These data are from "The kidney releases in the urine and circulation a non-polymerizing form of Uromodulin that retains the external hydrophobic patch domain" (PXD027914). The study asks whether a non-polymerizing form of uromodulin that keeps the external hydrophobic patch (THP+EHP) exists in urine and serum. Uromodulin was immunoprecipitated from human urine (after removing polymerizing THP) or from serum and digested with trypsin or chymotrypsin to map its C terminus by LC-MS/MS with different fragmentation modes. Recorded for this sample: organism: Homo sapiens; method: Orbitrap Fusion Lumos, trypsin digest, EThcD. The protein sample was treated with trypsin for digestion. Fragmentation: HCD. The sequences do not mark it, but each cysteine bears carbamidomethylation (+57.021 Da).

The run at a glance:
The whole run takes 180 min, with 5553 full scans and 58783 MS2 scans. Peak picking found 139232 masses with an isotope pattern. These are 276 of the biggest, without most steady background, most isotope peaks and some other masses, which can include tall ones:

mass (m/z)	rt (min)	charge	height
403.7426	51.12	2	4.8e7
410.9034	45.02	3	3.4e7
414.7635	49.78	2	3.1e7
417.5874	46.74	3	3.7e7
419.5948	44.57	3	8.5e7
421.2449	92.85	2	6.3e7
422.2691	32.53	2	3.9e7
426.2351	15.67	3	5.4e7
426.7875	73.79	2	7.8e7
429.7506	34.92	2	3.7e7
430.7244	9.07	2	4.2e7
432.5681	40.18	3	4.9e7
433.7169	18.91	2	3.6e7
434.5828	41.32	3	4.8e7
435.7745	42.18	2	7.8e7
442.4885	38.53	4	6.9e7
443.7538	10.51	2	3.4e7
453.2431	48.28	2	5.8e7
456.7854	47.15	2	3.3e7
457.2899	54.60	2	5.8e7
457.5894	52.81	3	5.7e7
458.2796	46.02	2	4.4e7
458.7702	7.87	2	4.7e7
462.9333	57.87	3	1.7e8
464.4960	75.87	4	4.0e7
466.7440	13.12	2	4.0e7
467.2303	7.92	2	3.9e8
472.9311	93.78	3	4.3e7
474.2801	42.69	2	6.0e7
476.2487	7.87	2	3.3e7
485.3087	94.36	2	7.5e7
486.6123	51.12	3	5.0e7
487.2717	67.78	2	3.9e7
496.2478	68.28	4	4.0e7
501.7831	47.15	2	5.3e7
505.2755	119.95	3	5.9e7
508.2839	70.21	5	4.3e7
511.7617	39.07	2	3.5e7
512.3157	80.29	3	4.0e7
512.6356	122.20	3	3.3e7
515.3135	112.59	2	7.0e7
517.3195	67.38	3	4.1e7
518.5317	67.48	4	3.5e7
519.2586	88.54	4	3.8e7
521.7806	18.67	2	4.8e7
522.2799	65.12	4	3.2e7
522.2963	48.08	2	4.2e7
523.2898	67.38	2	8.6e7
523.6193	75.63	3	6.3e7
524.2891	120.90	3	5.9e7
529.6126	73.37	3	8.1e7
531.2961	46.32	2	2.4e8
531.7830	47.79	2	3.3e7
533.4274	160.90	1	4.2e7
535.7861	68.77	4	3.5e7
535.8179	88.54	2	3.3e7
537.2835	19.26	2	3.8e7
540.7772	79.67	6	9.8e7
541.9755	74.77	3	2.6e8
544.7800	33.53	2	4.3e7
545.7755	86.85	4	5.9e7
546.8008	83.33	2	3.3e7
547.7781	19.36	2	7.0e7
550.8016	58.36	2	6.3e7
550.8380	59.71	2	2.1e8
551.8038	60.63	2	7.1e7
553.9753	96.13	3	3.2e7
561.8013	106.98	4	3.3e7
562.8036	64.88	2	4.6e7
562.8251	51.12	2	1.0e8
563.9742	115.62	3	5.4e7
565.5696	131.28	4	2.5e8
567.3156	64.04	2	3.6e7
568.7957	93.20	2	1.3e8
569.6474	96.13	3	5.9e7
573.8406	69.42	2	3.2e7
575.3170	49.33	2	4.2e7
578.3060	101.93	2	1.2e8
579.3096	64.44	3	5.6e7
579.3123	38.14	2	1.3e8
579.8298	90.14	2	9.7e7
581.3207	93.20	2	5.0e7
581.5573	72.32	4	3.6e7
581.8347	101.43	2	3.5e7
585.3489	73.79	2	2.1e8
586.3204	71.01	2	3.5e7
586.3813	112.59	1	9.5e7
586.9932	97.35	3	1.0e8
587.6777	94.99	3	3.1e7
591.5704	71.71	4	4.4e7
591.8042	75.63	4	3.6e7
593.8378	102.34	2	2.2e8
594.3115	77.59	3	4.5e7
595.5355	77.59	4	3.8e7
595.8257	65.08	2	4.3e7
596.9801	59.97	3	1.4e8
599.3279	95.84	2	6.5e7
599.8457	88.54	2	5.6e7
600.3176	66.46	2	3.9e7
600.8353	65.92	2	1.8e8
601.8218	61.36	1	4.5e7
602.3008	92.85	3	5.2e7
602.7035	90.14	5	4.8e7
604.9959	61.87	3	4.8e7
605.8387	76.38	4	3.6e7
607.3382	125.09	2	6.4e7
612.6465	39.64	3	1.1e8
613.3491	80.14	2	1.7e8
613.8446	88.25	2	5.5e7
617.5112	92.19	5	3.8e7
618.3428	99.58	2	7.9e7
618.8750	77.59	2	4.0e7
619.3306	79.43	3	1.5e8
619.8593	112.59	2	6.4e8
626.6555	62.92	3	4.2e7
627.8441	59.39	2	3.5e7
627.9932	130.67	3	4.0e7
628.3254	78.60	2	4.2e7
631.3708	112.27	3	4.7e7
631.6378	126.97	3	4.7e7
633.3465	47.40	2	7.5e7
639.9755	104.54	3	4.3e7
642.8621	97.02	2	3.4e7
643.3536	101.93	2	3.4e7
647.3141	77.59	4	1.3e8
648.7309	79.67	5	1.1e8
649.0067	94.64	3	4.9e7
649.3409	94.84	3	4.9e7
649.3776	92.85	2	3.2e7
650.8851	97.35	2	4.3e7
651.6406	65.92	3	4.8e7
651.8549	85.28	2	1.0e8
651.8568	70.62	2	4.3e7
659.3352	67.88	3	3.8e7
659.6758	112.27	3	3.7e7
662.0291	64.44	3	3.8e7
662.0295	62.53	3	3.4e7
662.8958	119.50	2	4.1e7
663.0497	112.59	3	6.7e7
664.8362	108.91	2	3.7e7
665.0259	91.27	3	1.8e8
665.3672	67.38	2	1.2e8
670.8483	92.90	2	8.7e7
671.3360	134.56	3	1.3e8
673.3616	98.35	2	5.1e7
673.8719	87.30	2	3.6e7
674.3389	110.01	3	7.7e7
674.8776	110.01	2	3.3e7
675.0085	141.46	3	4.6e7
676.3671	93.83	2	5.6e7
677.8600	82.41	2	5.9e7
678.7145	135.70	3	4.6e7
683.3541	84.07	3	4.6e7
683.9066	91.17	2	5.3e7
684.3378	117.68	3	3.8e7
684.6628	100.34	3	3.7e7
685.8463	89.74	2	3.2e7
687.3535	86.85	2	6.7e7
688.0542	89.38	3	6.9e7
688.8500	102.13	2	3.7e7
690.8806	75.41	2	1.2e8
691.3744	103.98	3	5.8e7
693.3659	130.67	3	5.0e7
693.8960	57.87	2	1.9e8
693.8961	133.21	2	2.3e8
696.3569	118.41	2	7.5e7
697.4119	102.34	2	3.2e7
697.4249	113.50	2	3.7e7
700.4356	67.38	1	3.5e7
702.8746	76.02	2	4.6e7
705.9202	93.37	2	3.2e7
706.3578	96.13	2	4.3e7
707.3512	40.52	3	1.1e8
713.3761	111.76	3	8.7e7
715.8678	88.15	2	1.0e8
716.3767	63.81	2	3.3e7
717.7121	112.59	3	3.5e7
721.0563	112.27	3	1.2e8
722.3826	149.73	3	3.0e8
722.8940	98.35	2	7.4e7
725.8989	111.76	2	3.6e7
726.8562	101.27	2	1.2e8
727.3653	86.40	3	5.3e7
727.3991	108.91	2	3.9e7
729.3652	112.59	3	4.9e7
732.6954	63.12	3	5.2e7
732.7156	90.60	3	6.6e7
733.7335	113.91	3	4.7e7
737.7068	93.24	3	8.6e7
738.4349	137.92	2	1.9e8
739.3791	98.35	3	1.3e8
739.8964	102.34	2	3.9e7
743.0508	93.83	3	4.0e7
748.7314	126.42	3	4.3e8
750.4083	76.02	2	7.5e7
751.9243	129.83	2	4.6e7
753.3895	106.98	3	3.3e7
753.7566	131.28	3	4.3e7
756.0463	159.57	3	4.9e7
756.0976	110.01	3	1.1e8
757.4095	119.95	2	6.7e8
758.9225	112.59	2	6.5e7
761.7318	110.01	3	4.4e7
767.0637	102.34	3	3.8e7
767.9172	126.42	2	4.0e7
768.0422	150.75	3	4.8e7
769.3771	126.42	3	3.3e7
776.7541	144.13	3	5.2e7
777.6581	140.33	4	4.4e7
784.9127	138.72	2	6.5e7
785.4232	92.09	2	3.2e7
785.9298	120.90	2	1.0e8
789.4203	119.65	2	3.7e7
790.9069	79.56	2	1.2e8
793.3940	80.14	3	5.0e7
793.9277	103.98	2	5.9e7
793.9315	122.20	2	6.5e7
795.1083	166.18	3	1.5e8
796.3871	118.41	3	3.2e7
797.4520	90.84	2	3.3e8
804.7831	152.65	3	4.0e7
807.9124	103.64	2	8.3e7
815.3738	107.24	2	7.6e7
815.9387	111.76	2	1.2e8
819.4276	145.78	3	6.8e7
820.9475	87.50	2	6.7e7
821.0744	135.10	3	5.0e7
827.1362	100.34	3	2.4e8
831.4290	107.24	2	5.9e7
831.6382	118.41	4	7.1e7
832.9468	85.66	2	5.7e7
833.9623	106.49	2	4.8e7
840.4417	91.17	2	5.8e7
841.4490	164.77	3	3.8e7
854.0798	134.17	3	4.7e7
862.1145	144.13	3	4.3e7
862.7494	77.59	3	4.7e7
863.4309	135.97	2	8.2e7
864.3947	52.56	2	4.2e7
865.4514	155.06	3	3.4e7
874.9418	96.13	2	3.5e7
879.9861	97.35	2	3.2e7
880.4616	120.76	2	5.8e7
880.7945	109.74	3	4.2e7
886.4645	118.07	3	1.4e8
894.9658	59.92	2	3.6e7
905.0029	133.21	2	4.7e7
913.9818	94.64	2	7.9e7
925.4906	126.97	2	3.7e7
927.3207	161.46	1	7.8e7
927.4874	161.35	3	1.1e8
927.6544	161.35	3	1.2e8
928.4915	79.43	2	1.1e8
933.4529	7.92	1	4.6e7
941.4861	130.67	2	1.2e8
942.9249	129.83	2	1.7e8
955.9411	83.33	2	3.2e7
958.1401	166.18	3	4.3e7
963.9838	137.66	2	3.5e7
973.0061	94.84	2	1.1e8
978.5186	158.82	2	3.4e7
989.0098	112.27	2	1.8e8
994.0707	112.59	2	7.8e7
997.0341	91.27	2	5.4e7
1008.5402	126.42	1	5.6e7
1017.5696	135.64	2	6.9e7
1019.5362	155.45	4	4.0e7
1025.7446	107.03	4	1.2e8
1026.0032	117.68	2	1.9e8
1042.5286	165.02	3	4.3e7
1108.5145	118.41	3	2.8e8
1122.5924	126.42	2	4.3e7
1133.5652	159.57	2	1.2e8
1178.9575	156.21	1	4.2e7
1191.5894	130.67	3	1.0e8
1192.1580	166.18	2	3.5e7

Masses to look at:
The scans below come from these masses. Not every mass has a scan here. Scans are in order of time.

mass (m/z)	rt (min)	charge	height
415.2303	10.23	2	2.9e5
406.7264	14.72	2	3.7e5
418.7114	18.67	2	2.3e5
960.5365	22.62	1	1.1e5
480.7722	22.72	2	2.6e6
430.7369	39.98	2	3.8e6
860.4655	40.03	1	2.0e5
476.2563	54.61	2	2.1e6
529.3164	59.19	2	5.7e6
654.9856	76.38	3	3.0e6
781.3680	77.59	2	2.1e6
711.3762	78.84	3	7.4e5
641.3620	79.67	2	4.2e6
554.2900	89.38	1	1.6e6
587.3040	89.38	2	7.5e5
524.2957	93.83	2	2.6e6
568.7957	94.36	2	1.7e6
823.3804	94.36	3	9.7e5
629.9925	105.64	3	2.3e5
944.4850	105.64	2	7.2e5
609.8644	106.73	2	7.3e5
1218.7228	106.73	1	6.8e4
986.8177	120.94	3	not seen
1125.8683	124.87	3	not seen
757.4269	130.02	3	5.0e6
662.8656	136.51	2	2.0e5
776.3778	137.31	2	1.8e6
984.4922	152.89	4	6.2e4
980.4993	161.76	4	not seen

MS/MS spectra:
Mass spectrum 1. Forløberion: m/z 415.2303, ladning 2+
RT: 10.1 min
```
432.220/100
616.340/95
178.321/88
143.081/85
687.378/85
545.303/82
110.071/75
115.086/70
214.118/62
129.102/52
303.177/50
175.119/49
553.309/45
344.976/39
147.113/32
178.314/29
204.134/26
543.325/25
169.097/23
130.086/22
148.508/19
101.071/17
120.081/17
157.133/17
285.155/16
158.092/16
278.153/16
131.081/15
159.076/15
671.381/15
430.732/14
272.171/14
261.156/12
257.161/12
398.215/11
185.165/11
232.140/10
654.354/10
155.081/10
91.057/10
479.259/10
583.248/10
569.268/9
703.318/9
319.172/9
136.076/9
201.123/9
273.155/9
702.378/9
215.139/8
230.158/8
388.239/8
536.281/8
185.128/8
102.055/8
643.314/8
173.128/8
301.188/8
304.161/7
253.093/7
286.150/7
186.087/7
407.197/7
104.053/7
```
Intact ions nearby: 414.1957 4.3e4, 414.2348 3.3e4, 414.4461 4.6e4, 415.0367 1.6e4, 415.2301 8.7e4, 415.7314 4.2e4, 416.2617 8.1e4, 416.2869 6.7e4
Peptide: AAAAIEAGR, probability 99%
Fragment annotation:
102.055,imm. E
115.086,a2
143.081,b2
157.133,int AI-CO
158.092,y1-NH3
175.119,y1
185.128,int AI
214.118,b3
232.140,y2
257.161,a4
273.155,y5++
285.155,b4
286.150,y3-NH3
303.177,y3
432.220,y4
545.303,y5
616.340,y6
687.378,y7

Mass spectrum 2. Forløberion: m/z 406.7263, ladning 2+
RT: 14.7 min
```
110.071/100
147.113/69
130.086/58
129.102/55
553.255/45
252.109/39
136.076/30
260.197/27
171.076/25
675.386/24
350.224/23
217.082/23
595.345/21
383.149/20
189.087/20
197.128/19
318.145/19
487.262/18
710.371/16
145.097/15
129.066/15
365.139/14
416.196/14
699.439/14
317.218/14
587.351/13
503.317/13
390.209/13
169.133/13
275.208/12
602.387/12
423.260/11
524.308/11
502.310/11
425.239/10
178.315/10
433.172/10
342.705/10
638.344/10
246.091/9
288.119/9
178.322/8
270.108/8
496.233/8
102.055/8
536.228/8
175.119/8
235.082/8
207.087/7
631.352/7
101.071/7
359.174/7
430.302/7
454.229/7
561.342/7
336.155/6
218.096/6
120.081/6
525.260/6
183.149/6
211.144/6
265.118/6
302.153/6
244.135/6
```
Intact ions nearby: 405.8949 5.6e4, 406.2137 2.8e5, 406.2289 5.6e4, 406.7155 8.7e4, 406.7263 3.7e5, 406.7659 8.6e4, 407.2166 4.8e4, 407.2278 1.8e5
Peptide: HNMLGIK, probability 99%
Fragment annotation:
110.071,imm. H
129.102,y1-H2O
130.086,y1-NH3
147.113,y1
218.096,int NM-CO
235.082,b2-NH3
246.091,int NM
252.109,b2
260.197,y2
302.153,int MLG
317.218,y3
359.174,int NML
365.139,b3-H2O
383.149,b3
416.196,int NMLG
430.302,y4
496.233,b4
525.260,a5
536.228,b5-NH3
553.255,b5
561.342,y5
675.386,y6
Further peaks fit a co-eluting peptide: TDATYLK, 2+, precursor 406.21. Ions: b2 217.082, b3 288.119, y3 423.260, y4 524.308, y5 595.345, y6 710.371

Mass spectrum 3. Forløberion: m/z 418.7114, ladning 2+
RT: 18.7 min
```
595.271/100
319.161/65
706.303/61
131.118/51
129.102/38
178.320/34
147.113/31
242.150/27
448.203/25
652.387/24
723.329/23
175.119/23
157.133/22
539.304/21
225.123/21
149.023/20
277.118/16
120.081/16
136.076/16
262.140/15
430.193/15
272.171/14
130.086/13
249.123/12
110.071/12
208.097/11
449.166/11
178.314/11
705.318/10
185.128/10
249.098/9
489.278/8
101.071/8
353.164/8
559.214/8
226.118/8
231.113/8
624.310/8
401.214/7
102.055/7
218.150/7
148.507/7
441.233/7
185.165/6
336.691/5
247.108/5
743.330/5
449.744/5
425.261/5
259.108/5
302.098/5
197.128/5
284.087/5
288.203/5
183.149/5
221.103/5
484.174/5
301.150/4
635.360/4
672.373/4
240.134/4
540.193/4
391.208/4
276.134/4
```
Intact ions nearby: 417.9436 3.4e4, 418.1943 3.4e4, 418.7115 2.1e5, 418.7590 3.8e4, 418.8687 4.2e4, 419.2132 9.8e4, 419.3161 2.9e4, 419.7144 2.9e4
Peptide: LQFEGDK, probability 99%
Fragment annotation:
101.071,imm. Q
102.055,imm. E
120.081,imm. F
129.102,y1-H2O
130.086,y1-NH3
147.113,y1
225.123,b2-NH3
242.150,b2
249.123,int FE-CO
259.108,int FE-H2O
262.140,y2
276.134,int QF
277.118,int FE
284.087,int EGD-H2O
301.150,y3-H2O
302.098,int EGD
319.161,y3
353.164,y6-H2O++
430.193,y4-H2O
448.203,y4
449.166,int FEGD
595.271,y5
705.318,y6-H2O
706.303,y6-NH3
723.329,y6

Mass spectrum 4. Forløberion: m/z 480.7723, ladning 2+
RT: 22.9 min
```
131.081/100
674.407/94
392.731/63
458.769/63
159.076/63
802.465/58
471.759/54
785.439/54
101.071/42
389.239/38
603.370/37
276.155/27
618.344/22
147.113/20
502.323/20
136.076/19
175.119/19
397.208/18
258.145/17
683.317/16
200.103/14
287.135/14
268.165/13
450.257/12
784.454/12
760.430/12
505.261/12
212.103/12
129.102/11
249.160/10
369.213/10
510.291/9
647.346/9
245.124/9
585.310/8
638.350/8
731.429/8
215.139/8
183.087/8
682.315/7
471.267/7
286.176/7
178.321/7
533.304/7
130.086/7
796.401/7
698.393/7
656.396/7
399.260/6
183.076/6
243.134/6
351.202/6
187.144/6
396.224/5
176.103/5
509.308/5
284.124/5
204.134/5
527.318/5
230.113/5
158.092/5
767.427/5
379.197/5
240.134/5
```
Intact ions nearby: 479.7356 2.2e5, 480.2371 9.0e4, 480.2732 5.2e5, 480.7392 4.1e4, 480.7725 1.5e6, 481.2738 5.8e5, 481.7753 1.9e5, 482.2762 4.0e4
Peptide: ASAILTAEGK, probability 90%
Fragment annotation:
129.102,y1-H2O
130.086,y1-NH3
131.081,a2
147.113,y1
159.076,b2
187.144,int LT-CO
204.134,y2
212.103,b3-H2O
215.139,int LT
230.113,b3
268.165,int LTA-H2O
286.176,int LTA
392.731,y8-H2O++
399.260,int AILT
505.261,y5
618.344,y6
731.429,y7
784.454,y8-H2O
785.439,y8-NH3
802.465,y8
Further peaks fit a co-eluting peptide: SAQATLLEK, 2+, precursor 480.77. Ions: y2 276.155, b3 287.135, y3 389.239, y4 502.323, y5 603.370, y6 674.407

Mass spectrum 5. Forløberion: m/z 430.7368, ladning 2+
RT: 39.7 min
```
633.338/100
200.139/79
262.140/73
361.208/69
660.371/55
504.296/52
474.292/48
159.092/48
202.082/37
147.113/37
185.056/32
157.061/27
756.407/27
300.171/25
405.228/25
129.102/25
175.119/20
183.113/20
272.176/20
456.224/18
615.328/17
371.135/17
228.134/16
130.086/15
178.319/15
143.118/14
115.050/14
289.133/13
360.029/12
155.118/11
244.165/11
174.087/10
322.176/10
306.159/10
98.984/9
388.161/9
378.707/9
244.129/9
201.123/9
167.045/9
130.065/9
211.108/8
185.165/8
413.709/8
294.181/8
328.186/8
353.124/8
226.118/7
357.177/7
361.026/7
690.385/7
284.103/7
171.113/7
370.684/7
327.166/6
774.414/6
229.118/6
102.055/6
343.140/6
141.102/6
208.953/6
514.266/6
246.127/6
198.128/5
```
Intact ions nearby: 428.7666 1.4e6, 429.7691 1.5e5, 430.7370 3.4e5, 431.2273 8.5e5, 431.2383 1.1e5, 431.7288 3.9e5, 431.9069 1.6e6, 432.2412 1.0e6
Peptide: NLEVVMR, probability 99%
Fragment annotation:
102.055,imm. E
175.119,y1
200.139,a2
211.108,b2-NH3
228.134,b2
289.133,y2-NH3
306.159,y2
328.186,int EVV
357.177,b3
405.228,y3
504.296,y4
615.328,y5-H2O
633.338,y5
Further peaks fit a co-eluting peptide: SNWLVDK, 2+, precursor 431.23. Ions: y1 147.113, b2 202.082, y2 262.140, y3 361.208, b3 388.161, y4 474.292, y5 660.371, y6 774.414

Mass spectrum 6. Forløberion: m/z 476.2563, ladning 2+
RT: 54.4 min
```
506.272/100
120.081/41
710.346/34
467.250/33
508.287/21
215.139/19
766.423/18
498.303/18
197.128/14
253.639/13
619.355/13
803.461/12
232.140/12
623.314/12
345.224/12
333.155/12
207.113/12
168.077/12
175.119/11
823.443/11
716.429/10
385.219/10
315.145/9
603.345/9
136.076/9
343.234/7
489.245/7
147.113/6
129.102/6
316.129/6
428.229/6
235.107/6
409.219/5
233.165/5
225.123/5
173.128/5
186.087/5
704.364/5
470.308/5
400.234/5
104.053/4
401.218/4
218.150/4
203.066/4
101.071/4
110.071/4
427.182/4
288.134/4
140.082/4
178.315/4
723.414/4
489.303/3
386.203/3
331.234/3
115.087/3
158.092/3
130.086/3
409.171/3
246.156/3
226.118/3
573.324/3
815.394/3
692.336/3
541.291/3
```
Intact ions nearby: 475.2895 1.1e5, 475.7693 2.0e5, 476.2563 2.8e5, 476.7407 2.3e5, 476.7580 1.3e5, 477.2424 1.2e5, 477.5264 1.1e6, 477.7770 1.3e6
Peptide: QGFIPYAR, probability 99%
Fragment annotation:
101.071,a1
120.081,imm. F
136.076,imm. Y
158.092,a2
168.077,b2-H2O
175.119,y1
186.087,b2
207.113,int YA-CO
235.107,int YA
246.156,y2
253.639,y4++
315.145,b3-H2O
316.129,b3-NH3
333.155,b3
409.219,y3
428.229,b4-H2O
467.250,precursor-H2O++
489.245,y4-NH3
506.272,y4
619.355,y5
766.423,y6
823.443,y7
Further peaks fit a co-eluting peptide: ELSDYLGR, 2+, precursor 476.74. Ions: y2 232.140, y3 345.224, y4 508.287, y5 623.314, y6 710.346

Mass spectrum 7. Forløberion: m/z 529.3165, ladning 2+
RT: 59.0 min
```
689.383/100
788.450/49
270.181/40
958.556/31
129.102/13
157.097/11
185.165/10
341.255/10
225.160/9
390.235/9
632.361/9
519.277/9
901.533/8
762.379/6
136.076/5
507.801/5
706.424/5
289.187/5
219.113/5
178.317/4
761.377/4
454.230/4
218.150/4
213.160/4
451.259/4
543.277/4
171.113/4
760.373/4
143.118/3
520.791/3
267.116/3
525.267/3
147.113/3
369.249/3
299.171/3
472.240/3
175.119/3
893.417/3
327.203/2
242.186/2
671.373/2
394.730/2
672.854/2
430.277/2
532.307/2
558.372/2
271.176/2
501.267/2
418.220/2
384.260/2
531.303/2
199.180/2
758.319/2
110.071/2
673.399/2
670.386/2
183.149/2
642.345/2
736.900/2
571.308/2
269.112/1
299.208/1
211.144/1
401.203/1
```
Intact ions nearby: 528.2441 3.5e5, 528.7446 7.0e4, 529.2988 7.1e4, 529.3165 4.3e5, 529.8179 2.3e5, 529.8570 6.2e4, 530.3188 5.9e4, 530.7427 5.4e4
Peptide: VGLVGLETAAK, probability 99%
Fragment annotation:
129.102,a2
143.118,int GL-CO
147.113,y1
157.097,b2
171.113,int GL
185.165,int LV-CO
213.160,int LV
218.150,y2
242.186,a3
270.181,b3
271.176,y3-H2O
289.187,y3
327.203,int GLVG
341.255,a4
369.249,b4
390.235,y4
394.730,y8++
401.203,int GLET
501.267,y5-H2O
519.277,y5
632.361,y6
671.373,y7-H2O
689.383,y7
788.450,y8
901.533,y9
958.556,y10

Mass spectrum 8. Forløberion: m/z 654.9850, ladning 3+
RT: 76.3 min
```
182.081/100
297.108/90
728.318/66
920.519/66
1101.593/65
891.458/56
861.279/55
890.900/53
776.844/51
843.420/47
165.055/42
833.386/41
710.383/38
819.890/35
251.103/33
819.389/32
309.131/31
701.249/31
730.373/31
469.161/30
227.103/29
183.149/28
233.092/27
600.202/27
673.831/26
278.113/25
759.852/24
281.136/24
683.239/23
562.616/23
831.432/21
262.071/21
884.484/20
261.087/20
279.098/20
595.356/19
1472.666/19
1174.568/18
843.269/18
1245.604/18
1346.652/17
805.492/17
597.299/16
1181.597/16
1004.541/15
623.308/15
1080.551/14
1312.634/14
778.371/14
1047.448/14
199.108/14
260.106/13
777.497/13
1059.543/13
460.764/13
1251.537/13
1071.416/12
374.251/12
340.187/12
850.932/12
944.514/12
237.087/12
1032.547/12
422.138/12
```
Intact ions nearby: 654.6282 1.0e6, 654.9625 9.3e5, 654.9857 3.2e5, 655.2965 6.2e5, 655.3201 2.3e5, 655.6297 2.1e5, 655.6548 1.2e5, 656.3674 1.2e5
Peptide: YNPELTADDLNDIDKAR, probability 99%
Fragment annotation:
260.106,b2-H2O
261.087,b2-NH3
278.113,b2
374.251,y3
562.616,y15+++
623.308,y11++
673.831,y12++
730.373,y13++
831.432,y7
843.420,y15++
944.514,y8
1059.543,y9
1174.568,y10
1245.604,y11
1346.652,y12
Further peaks fit a co-eluting peptide: GGGHCMTCPIIRDPIDY, 3+, precursor 654.63. Ions: y1 182.081, y2 297.108, b4 309.131, b5 469.161, b6 600.202, b7 701.249, y6 778.371, b8 861.279, y7 891.458, y8 1004.541, b10 1071.416, y9 1101.593

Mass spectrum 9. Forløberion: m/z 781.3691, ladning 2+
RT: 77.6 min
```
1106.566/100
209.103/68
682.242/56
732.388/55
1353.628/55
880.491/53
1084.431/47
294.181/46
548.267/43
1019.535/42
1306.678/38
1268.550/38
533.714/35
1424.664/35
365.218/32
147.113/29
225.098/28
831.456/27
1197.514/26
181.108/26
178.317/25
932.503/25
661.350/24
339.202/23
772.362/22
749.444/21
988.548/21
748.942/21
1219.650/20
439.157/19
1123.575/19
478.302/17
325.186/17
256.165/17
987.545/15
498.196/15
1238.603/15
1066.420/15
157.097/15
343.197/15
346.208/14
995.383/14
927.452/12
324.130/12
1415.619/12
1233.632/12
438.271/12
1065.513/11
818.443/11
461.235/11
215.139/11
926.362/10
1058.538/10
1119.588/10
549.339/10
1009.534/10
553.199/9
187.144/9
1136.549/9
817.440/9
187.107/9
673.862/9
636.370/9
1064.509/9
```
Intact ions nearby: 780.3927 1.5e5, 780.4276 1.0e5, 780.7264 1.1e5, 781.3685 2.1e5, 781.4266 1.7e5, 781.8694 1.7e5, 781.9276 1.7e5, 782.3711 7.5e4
Peptide: HADDNEPFSALAFK, probability 99%
Fragment annotation:
147.113,y1
181.108,a2
209.103,b2
256.165,int ALA
294.181,y2
324.130,b3
343.197,int SALA
365.218,y3
439.157,b4
478.302,y4
498.196,b9-H2O++
533.714,b10-H2O++
549.339,y5
553.199,b5
636.370,y6
682.242,b6
772.362,precursor-H2O++
880.491,y8
926.362,b8
995.383,b9-H2O
1009.534,y9
1066.420,b10-H2O
1084.431,b10
1123.575,y10
1197.514,b11
1238.603,y11
1268.550,b12
1353.628,y12
1415.619,b13
1424.664,y13

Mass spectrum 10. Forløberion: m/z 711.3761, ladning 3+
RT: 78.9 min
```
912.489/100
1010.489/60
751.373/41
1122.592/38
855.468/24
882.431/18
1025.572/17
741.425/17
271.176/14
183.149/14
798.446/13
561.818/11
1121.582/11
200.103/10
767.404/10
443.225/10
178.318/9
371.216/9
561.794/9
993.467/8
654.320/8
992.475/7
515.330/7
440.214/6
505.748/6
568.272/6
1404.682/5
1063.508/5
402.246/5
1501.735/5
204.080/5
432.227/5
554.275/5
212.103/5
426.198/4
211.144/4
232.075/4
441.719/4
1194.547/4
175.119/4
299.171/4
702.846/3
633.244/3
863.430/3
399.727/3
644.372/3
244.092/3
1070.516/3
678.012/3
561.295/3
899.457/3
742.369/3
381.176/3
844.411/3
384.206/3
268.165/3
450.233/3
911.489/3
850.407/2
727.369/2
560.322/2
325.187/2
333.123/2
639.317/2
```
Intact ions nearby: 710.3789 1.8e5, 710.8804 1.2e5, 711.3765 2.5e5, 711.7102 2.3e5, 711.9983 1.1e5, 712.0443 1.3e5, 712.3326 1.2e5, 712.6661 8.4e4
Peptide: KGEQPNLDQPLGGGPEINLR, probability 99%
Fragment annotation:
175.119,y1
183.149,int PL-CO
211.144,int PL
212.103,int PN
244.092,int DQ
268.165,int PLG
271.176,y2-NH3
325.187,int PNL
371.216,y6++
384.206,b7++
399.727,y7++
402.246,y3
426.198,b4-NH3
440.214,int PNLD
441.719,b8++
443.225,b4
505.748,b9++
515.330,y4
554.275,b10++
561.818,y11++
568.272,int PNLDQ
644.372,y5
654.320,b6
741.425,y6
767.404,b7
798.446,y7
855.468,y8
882.431,b8
912.489,y9
992.475,b9-H2O
993.467,b9-NH3
1010.489,b9
1025.572,y10

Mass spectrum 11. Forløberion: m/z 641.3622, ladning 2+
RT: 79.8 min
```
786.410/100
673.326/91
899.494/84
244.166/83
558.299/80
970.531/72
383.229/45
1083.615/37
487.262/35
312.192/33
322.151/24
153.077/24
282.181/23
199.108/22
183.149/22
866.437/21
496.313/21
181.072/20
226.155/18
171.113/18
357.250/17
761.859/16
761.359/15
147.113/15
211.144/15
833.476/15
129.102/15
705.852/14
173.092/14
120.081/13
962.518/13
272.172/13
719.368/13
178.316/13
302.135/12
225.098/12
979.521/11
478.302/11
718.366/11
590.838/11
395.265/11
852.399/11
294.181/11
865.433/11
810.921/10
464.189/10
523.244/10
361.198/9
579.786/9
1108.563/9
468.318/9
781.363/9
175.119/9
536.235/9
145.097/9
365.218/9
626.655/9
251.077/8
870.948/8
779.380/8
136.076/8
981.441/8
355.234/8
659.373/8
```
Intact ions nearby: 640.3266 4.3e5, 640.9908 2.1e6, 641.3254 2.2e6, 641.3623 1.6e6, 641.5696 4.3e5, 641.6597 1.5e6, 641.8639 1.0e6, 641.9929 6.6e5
Peptide: TPLALLDAPASGR, probability 99%
Fragment annotation:
171.113,a2
175.119,y1
183.149,int PL-CO
199.108,b2
211.144,int PL
282.181,int PLA
294.181,b3-H2O
312.192,b3
355.234,a4
365.218,b4-H2O
383.229,b4
395.265,int PLAL
468.318,a5
478.302,b5-H2O
487.262,y5
496.313,b5
558.299,y6
590.838,y12++
673.326,y7
786.410,y8
899.494,y9
970.531,y10
1083.615,y11

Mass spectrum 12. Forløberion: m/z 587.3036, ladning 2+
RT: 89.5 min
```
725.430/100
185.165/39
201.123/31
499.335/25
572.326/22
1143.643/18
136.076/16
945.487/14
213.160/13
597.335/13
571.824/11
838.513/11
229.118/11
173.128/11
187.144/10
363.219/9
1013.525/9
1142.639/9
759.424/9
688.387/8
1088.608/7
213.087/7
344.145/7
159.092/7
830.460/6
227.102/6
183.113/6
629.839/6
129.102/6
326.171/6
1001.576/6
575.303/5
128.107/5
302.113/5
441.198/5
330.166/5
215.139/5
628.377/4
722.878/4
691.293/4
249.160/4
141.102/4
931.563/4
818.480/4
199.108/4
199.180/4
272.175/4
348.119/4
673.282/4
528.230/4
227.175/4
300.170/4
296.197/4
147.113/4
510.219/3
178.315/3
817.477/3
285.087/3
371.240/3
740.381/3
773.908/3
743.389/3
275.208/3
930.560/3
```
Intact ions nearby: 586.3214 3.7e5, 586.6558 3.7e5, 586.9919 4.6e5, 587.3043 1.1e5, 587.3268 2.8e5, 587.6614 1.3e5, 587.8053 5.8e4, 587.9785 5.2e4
Peptide: DLDAALAEVEK, probability 99%
Fragment annotation:
129.102,y1-H2O
147.113,y1
201.123,a2
229.118,b2
344.145,b3
575.303,y5
688.387,y6
759.424,y7
830.460,y8
945.487,y9

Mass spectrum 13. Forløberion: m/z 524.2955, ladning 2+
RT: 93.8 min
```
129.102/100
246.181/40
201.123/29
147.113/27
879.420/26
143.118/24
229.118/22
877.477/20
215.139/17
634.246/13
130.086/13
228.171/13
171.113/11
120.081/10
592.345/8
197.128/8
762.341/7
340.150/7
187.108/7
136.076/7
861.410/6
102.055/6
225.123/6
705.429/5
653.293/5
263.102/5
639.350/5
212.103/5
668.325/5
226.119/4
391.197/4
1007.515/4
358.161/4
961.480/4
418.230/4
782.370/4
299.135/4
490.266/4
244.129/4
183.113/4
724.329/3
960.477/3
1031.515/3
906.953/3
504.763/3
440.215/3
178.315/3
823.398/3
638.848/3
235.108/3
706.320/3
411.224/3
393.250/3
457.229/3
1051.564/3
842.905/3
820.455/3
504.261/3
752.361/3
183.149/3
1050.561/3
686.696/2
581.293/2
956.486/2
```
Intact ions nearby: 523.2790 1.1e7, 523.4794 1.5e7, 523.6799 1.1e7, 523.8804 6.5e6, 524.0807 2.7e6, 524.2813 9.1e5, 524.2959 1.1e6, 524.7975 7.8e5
Peptide: GLGDIAQFVK, probability 99%
Fragment annotation:
120.081,imm. F
129.102,y1-H2O
130.086,y1-NH3
143.118,a2
147.113,y1
171.113,b2
228.171,y2-H2O
246.181,y2
393.250,y3
592.345,y5
705.429,y6
820.455,y7
877.477,y8
Further peaks fit a co-eluting peptide: VELDVKFDFDKAVVKPNSYGDVK, 5+, precursor 523.28. Ions: b2 229.118, y4 418.230, b4 457.229, y5 581.293, y6 668.325, y7 782.370, y8 879.420, y9 1007.515

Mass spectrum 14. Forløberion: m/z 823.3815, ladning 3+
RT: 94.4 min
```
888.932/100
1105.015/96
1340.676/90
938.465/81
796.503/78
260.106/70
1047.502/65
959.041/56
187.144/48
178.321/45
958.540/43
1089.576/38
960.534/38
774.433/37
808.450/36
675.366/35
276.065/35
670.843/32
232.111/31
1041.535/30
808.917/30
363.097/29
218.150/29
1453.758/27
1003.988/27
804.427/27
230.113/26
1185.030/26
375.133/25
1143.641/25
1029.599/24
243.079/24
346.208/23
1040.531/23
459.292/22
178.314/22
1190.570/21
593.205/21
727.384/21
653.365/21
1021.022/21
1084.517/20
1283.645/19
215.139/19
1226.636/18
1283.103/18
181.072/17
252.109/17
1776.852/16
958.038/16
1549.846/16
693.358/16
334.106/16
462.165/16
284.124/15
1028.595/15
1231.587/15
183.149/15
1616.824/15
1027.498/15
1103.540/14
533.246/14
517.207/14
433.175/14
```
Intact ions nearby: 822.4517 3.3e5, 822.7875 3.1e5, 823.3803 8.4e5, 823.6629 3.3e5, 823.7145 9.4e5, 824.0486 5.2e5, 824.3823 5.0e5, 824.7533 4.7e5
Peptide: VCDSMVCYIGGHESVVSEIQAK, probability 99%
Fragment annotation:
218.150,y2
232.111,a2
252.109,int GGH
260.106,b2
276.065,int CD
334.106,int DSM
346.208,y3
363.097,int CDS
375.133,b3
433.175,int DSMV
459.292,y4
462.165,b4
593.205,b5
670.843,y13++
675.366,y6
727.384,y14++
774.433,y7
808.917,y15++
888.932,y16++
938.465,y17++
960.534,y9
1003.988,y18++
1047.502,y19++
1089.576,y10
1105.015,y20++
1185.030,y21++
1226.636,y11
1283.645,y12
1340.676,y13
1453.758,y14
1616.824,y15
1776.852,y16

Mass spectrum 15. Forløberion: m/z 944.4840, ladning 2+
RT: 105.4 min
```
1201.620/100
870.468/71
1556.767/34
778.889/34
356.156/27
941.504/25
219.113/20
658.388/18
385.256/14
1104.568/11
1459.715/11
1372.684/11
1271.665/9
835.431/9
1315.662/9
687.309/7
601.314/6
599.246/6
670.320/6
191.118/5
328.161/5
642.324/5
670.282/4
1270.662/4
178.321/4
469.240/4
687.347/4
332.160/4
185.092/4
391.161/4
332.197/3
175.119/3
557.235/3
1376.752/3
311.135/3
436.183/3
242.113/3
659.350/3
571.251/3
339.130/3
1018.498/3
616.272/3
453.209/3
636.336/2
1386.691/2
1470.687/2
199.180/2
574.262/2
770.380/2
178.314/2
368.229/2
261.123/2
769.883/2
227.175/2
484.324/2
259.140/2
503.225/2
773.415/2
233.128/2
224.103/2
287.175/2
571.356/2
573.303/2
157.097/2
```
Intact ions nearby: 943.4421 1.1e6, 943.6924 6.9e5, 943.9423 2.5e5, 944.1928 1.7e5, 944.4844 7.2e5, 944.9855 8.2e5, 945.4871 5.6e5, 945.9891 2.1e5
Peptide: FALPSGNPYAPDSSVPIR, probability 99%
Fragment annotation:
157.097,int PS-CO
175.119,y1
185.092,int PS
191.118,a2
219.113,b2
224.103,int PSG-H2O
233.128,int PY-CO
242.113,int PSG
261.123,int PY
332.160,int PYA
332.197,b3
356.156,int PSGN
368.229,y3-NH3
385.256,y3
453.209,int PSGNP
484.324,y4
571.356,y5
573.303,b6
601.314,y11++
616.272,int PSGNPY
658.388,y6
659.350,a7
670.320,b7-NH3
687.347,b7
769.883,y15-H2O++
770.380,y15-NH3++
773.415,y7
778.889,y15++
835.431,y16++
870.468,y8
941.504,y9
1018.498,b10
1104.568,y10
1201.620,y11
1315.662,y12
1372.684,y13
1459.715,y14
1556.767,y15

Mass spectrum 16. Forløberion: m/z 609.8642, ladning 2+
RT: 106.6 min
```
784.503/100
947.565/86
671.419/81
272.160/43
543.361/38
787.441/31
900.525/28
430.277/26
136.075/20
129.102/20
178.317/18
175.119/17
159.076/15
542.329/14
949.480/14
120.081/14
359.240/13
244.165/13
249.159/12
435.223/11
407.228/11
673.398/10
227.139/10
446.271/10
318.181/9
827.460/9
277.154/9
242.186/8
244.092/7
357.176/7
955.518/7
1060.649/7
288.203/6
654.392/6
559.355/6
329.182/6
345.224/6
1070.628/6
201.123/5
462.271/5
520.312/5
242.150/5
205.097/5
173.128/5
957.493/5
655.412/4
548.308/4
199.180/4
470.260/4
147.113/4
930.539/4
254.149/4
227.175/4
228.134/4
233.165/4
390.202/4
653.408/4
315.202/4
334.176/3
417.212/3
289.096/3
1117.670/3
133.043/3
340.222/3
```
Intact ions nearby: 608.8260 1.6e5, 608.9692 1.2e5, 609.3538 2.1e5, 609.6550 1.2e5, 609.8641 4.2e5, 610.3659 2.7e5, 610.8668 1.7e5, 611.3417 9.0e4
Peptide: TGLYLQLAALR, probability 99%
Fragment annotation:
136.075,imm. Y
159.076,b2
175.119,y1
242.150,int LQ
244.165,a3
249.159,int LY-CO
254.149,b3-H2O
272.160,b3
277.154,int LY
288.203,y2
334.176,int GLY
359.240,y3
407.228,a4
417.212,b4-H2O
430.277,y4
435.223,b4
520.312,a5
543.361,y5
548.308,b5
654.392,y6-NH3
671.419,y6
784.503,y7
930.539,y8-NH3
947.565,y8
1060.649,y9
1117.670,y10

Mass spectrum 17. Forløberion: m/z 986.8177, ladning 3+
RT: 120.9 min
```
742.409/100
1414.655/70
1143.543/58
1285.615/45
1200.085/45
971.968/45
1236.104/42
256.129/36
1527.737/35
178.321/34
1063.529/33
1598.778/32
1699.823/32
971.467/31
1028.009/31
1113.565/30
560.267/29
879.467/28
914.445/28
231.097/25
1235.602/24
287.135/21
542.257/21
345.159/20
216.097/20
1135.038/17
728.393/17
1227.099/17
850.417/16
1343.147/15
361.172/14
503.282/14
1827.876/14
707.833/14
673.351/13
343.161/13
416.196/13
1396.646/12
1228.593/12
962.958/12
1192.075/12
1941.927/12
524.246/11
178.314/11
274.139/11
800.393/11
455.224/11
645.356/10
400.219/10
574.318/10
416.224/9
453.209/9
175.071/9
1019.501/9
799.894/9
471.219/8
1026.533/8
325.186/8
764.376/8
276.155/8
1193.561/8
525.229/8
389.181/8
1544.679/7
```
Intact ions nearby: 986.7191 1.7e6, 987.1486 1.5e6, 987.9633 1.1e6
Peptide: SSVSQALCALNGATAIEGDSFHPAANIEK, probability 99%
Fragment annotation:
175.071,b2
216.097,int SQ
256.129,b3-H2O
274.139,b3
276.155,y2
287.135,int SQA
343.161,b4-H2O
345.159,int ALC
361.172,b4
400.219,int SQAL
416.196,int ALCA
471.219,b5-H2O
503.282,y4
542.257,b6-H2O
560.267,b6
574.318,y5
645.356,y6
673.351,b7
707.833,y13++
742.409,y7
764.376,y14++
799.894,y15++
800.393,y15++ iso1
850.417,y16++
879.467,y8
914.445,y18++
962.958,y19-NH3++
971.467,y19++
971.968,y19++ iso1
1019.501,y20-NH3++
1026.533,y9
1028.009,y20++
1063.529,y21++
1113.565,y10
1135.038,y22-NH3++
1143.543,y22++
1200.085,y23++
1227.099,y24-NH3++
1228.593,y11
1235.602,y24++
1236.104,y24++ iso1
1285.615,y12
1343.147,y26++
1396.646,y13-H2O
1414.655,y13
1527.737,y14
1598.778,y15
1699.823,y16
1827.876,y18
1941.927,y19

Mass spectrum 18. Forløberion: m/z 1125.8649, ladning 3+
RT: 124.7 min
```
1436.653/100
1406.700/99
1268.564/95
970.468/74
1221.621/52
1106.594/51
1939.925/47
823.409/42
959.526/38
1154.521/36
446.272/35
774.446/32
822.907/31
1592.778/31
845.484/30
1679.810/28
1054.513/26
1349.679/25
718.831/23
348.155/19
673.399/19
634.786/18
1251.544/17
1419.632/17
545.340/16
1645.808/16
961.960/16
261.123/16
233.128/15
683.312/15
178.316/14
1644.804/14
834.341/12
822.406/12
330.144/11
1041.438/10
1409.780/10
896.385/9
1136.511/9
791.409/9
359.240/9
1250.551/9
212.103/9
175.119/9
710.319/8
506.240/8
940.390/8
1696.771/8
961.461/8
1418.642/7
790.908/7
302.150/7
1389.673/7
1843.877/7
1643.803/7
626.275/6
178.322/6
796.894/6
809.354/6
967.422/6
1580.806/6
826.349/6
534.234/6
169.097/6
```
Peptide: GPFASGGDHNTLNPAPYSWGQDFNATQVSALR, probability 99%
Fragment annotation:
169.097,int PA
175.119,y1
212.103,int NP
233.128,int PY-CO
261.123,int PY
302.150,b3
330.144,int PYS-H2O
348.155,int PYS
359.240,y3
446.272,y4
534.234,int PYSW
545.340,y5
626.275,b13-NH3++
634.786,b13++
673.399,y6
683.312,b14++
710.319,b15-NH3++
718.831,b15++
774.446,y7
796.894,y14++
826.349,b9
845.484,y8
940.390,b10
959.526,y9
961.461,y17-H2O++
961.960,y17-NH3++
970.468,y17++
1041.438,b11
1054.513,y19++
1106.594,y10
1136.511,b12-H2O
1154.521,b12
1221.621,y11
1250.551,b13-H2O
1251.544,b13-NH3
1268.564,b13
1349.679,y12
1389.673,y13-NH3
1406.700,y13
1418.642,b15-H2O
1419.632,b15-NH3
1436.653,b15
1592.778,y14
1679.810,y15
1696.771,b17
1939.925,y17

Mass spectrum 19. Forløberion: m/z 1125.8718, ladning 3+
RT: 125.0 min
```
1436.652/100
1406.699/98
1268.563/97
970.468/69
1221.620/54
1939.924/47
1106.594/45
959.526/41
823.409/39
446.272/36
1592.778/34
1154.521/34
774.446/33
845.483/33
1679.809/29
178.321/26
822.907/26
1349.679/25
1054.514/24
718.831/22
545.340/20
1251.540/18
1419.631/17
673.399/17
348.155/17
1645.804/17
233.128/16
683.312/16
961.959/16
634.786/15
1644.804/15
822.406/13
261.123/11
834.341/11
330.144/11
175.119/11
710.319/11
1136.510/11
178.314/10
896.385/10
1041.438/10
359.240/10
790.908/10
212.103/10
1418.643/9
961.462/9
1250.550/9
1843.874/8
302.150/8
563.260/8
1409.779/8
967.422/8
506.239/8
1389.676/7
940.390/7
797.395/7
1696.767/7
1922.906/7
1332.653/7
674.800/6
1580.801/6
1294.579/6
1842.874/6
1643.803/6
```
Same precursor as scan 18 and at about the same time. Recurring here: that scan's y11, y12, y13, y14, y15, y17, y17++ and y19++.
Peptide: GPFASGGDHNTLNPAPYSWGQDFNATQVSALR, probability 90%
Fragment annotation:
175.119,y1
212.103,int NP
233.128,int PY-CO
261.123,int PY
302.150,b3
330.144,int PYS-H2O
348.155,int PYS
359.240,y3
446.272,y4
545.340,y5
634.786,b13++
673.399,y6
674.800,b14-NH3++
683.312,b14++
710.319,b15-NH3++
718.831,b15++
774.446,y7
845.483,y8
940.390,b10
959.526,y9
961.462,y17-H2O++
961.959,y17-NH3++
970.468,y17++
1041.438,b11
1054.514,y19++
1106.594,y10
1136.510,b12-H2O
1154.521,b12
1221.620,y11
1250.550,b13-H2O
1251.540,b13-NH3
1268.563,b13
1332.653,y12-NH3
1349.679,y12
1389.676,y13-NH3
1406.699,y13
1418.643,b15-H2O
1419.631,b15-NH3
1436.652,b15
1592.778,y14
1679.809,y15
1696.767,b17
1842.874,y16
1843.874,y16 iso1
1922.906,y17-NH3
1939.924,y17

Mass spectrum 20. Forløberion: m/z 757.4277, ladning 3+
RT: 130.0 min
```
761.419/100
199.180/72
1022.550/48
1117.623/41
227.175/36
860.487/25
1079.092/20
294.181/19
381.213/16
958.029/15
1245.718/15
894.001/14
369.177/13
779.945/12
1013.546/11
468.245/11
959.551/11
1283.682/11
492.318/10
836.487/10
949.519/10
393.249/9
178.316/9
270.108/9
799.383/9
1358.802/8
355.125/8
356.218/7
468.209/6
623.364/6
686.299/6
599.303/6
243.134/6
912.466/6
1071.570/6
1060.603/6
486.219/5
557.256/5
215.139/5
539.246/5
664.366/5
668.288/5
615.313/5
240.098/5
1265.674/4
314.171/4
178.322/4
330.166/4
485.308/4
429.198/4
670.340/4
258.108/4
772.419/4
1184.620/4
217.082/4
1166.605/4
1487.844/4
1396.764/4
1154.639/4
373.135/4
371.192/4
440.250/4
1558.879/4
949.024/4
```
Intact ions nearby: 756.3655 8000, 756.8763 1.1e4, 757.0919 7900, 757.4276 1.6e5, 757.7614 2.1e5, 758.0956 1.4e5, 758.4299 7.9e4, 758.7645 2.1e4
Peptide: ILEQDLAELKGTVVPGDVVFK, probability 99%
Fragment annotation:
199.180,a2
215.139,int LE-CO
227.175,b2
240.098,int EQ-H2O
243.134,int LE
258.108,int EQ
270.108,int PGD
294.181,y2
314.171,int LAE
355.125,int EQD-H2O
356.218,b3
369.177,int VPGD
371.192,int LEQ
373.135,int EQD
381.213,y7++
393.249,y3
429.198,int DLAE
468.245,int PGDVV
486.219,int LEQD
492.318,y4
599.303,b5
615.313,int PGDVVF
623.364,y12++
664.366,y6
761.419,y7
779.945,y15++
836.487,y16++
860.487,y8
894.001,y17++
912.466,b8
949.024,y18-H2O++
949.519,y18-NH3++
958.029,y18++
959.551,y9
1013.546,y19-H2O++
1022.550,y19++
1060.603,y10
1079.092,y20++
1117.623,y11
1245.718,y12
1358.802,y13
1487.844,y14
1558.879,y15

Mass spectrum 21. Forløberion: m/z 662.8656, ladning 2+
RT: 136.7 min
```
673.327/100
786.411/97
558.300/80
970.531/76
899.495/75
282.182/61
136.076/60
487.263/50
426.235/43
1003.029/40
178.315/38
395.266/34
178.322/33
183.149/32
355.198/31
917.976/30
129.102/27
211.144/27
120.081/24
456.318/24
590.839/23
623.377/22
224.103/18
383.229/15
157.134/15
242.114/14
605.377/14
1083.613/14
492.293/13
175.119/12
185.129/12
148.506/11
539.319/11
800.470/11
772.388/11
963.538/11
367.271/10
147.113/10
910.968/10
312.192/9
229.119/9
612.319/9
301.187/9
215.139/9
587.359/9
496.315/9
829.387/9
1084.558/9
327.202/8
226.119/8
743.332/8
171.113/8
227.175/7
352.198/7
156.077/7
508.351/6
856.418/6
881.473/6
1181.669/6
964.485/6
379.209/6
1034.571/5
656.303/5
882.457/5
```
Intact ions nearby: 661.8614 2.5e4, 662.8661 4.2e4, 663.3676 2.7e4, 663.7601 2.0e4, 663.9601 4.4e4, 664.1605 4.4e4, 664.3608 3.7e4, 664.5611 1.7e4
Against scan 11, the neutral mass is about 43.01 Da heavier. Shared peaks include scan 11's y5, y6, y7, y8, y9, y10, y11 and y12++. Moved by the same mass: scan 11's b2 to 242.114, b3 to 355.198, b4 to 426.235, b5 to 539.319.
Peptide: (carb)-TPLALLDAPASGR, probability 90%
Fragment annotation:
157.134,int LA-CO
175.119,y1
183.149,int PL-CO
185.129,int LA
211.144,int PL
224.103,b2-H2O
227.175,int LL
229.119,int LD
242.114,b2
282.182,int PLA
327.202,a3
355.198,b3
395.266,int PLAL
426.235,b4
487.263,y5
508.351,int PLALL
539.319,b5
558.300,y6
590.839,y12++
623.377,int PLALLD
656.303,y7-NH3
673.327,y7
786.411,y8
899.495,y9
970.531,y10
1083.613,y11

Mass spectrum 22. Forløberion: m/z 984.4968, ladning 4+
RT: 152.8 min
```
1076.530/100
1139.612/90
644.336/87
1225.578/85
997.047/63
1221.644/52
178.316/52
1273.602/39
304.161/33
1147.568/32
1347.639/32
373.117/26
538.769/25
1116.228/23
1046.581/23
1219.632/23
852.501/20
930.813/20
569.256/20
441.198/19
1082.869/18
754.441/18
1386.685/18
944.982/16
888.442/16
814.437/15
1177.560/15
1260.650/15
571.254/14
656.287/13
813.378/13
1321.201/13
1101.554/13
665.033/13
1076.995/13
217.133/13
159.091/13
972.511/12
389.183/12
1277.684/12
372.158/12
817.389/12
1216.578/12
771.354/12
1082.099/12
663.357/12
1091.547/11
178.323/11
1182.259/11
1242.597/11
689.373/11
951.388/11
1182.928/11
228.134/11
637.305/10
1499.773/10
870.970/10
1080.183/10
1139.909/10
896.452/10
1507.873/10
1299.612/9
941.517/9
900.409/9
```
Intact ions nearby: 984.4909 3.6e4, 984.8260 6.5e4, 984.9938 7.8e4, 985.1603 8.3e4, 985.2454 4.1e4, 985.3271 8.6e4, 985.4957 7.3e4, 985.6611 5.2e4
Peptide: VQLAM(ox)EQLGAHPIANDALLSTPCDILAPCGVGAVFNR, probability 60%; alternatively other, probability 40%
Fragment annotation:
228.134,b2
538.769,y10++
663.357,y6
888.442,b17++
944.982,b18++
1076.530,y10
1147.568,y11
1177.560,b11-NH3
1260.650,y12

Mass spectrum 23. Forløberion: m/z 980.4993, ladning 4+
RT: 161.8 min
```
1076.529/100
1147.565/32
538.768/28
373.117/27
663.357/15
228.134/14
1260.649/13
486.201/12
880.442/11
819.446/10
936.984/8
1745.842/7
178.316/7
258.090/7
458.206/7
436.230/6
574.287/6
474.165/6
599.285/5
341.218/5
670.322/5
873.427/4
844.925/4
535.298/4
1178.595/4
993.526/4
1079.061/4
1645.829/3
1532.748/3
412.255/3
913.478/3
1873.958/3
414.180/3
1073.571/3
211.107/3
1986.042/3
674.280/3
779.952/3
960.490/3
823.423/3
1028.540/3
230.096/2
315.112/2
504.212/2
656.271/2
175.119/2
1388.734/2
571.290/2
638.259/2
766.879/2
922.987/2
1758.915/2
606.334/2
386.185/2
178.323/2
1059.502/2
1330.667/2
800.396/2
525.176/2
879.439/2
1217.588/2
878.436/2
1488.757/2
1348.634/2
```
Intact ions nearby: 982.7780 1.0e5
Peptide: VQLAMEQLGAHPIANDALLSTPCDILAPCGVGAVFNR, probability 99%
Fragment annotation:
175.119,y1
211.107,b2-NH3
228.134,b2
230.096,int PC-CO
258.090,int PC
315.112,int PCG
341.218,b3
373.117,int PCD
412.255,b4
414.180,int PCGV
436.230,y3
474.165,int TPCD
486.201,int PCDI
535.298,y4
538.768,y10++
574.287,y11++
599.285,int PCDIL
606.334,y5
663.357,y6
670.322,int PCDILA
800.396,b7
819.446,y8
844.925,b16++
873.427,y16++
880.442,b17++
913.478,b8
936.984,b18++
993.526,b19++
1059.502,y10-NH3
1076.529,y10
1079.061,b21-NH3++
1147.565,y11
1178.595,b11
1260.649,y12
1388.734,b13
1488.757,y14
1745.842,y16
1986.042,b19

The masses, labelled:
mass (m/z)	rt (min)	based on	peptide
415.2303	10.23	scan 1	AAAAIEAGR
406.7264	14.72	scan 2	HNMLGIK
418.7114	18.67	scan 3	LQFEGDK
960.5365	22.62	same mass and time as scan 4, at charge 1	ASAILTAEGK
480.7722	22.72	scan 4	ASAILTAEGK
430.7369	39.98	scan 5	NLEVVMR
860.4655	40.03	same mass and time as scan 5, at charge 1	NLEVVMR
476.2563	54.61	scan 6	QGFIPYAR
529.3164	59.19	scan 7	VGLVGLETAAK
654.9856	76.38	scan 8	YNPELTADDLNDIDKAR
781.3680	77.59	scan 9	HADDNEPFSALAFK
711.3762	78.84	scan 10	KGEQPNLDQPLGGGPEINLR
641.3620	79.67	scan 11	TPLALLDAPASGR
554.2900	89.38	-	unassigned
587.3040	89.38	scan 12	DLDAALAEVEK
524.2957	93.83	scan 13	GLGDIAQFVK
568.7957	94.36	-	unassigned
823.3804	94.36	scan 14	VCDSMVCYIGGHESVVSEIQAK
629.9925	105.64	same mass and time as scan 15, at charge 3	FALPSGNPYAPDSSVPIR
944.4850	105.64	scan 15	FALPSGNPYAPDSSVPIR
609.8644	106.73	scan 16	TGLYLQLAALR
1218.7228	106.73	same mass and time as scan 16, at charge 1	TGLYLQLAALR
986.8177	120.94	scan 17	SSVSQALCALNGATAIEGDSFHPAANIEK
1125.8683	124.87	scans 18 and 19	GPFASGGDHNTLNPAPYSWGQDFNATQVSALR
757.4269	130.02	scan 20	ILEQDLAELKGTVVPGDVVFK
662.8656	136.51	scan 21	(carb)-TPLALLDAPASGR
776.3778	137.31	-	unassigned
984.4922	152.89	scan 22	VQLAM(ox)EQLGAHPIANDALLSTPCDILAPCGVGAVFNR (uncertain)
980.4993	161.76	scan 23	VQLAMEQLGAHPIANDALLSTPCDILAPCGVGAVFNR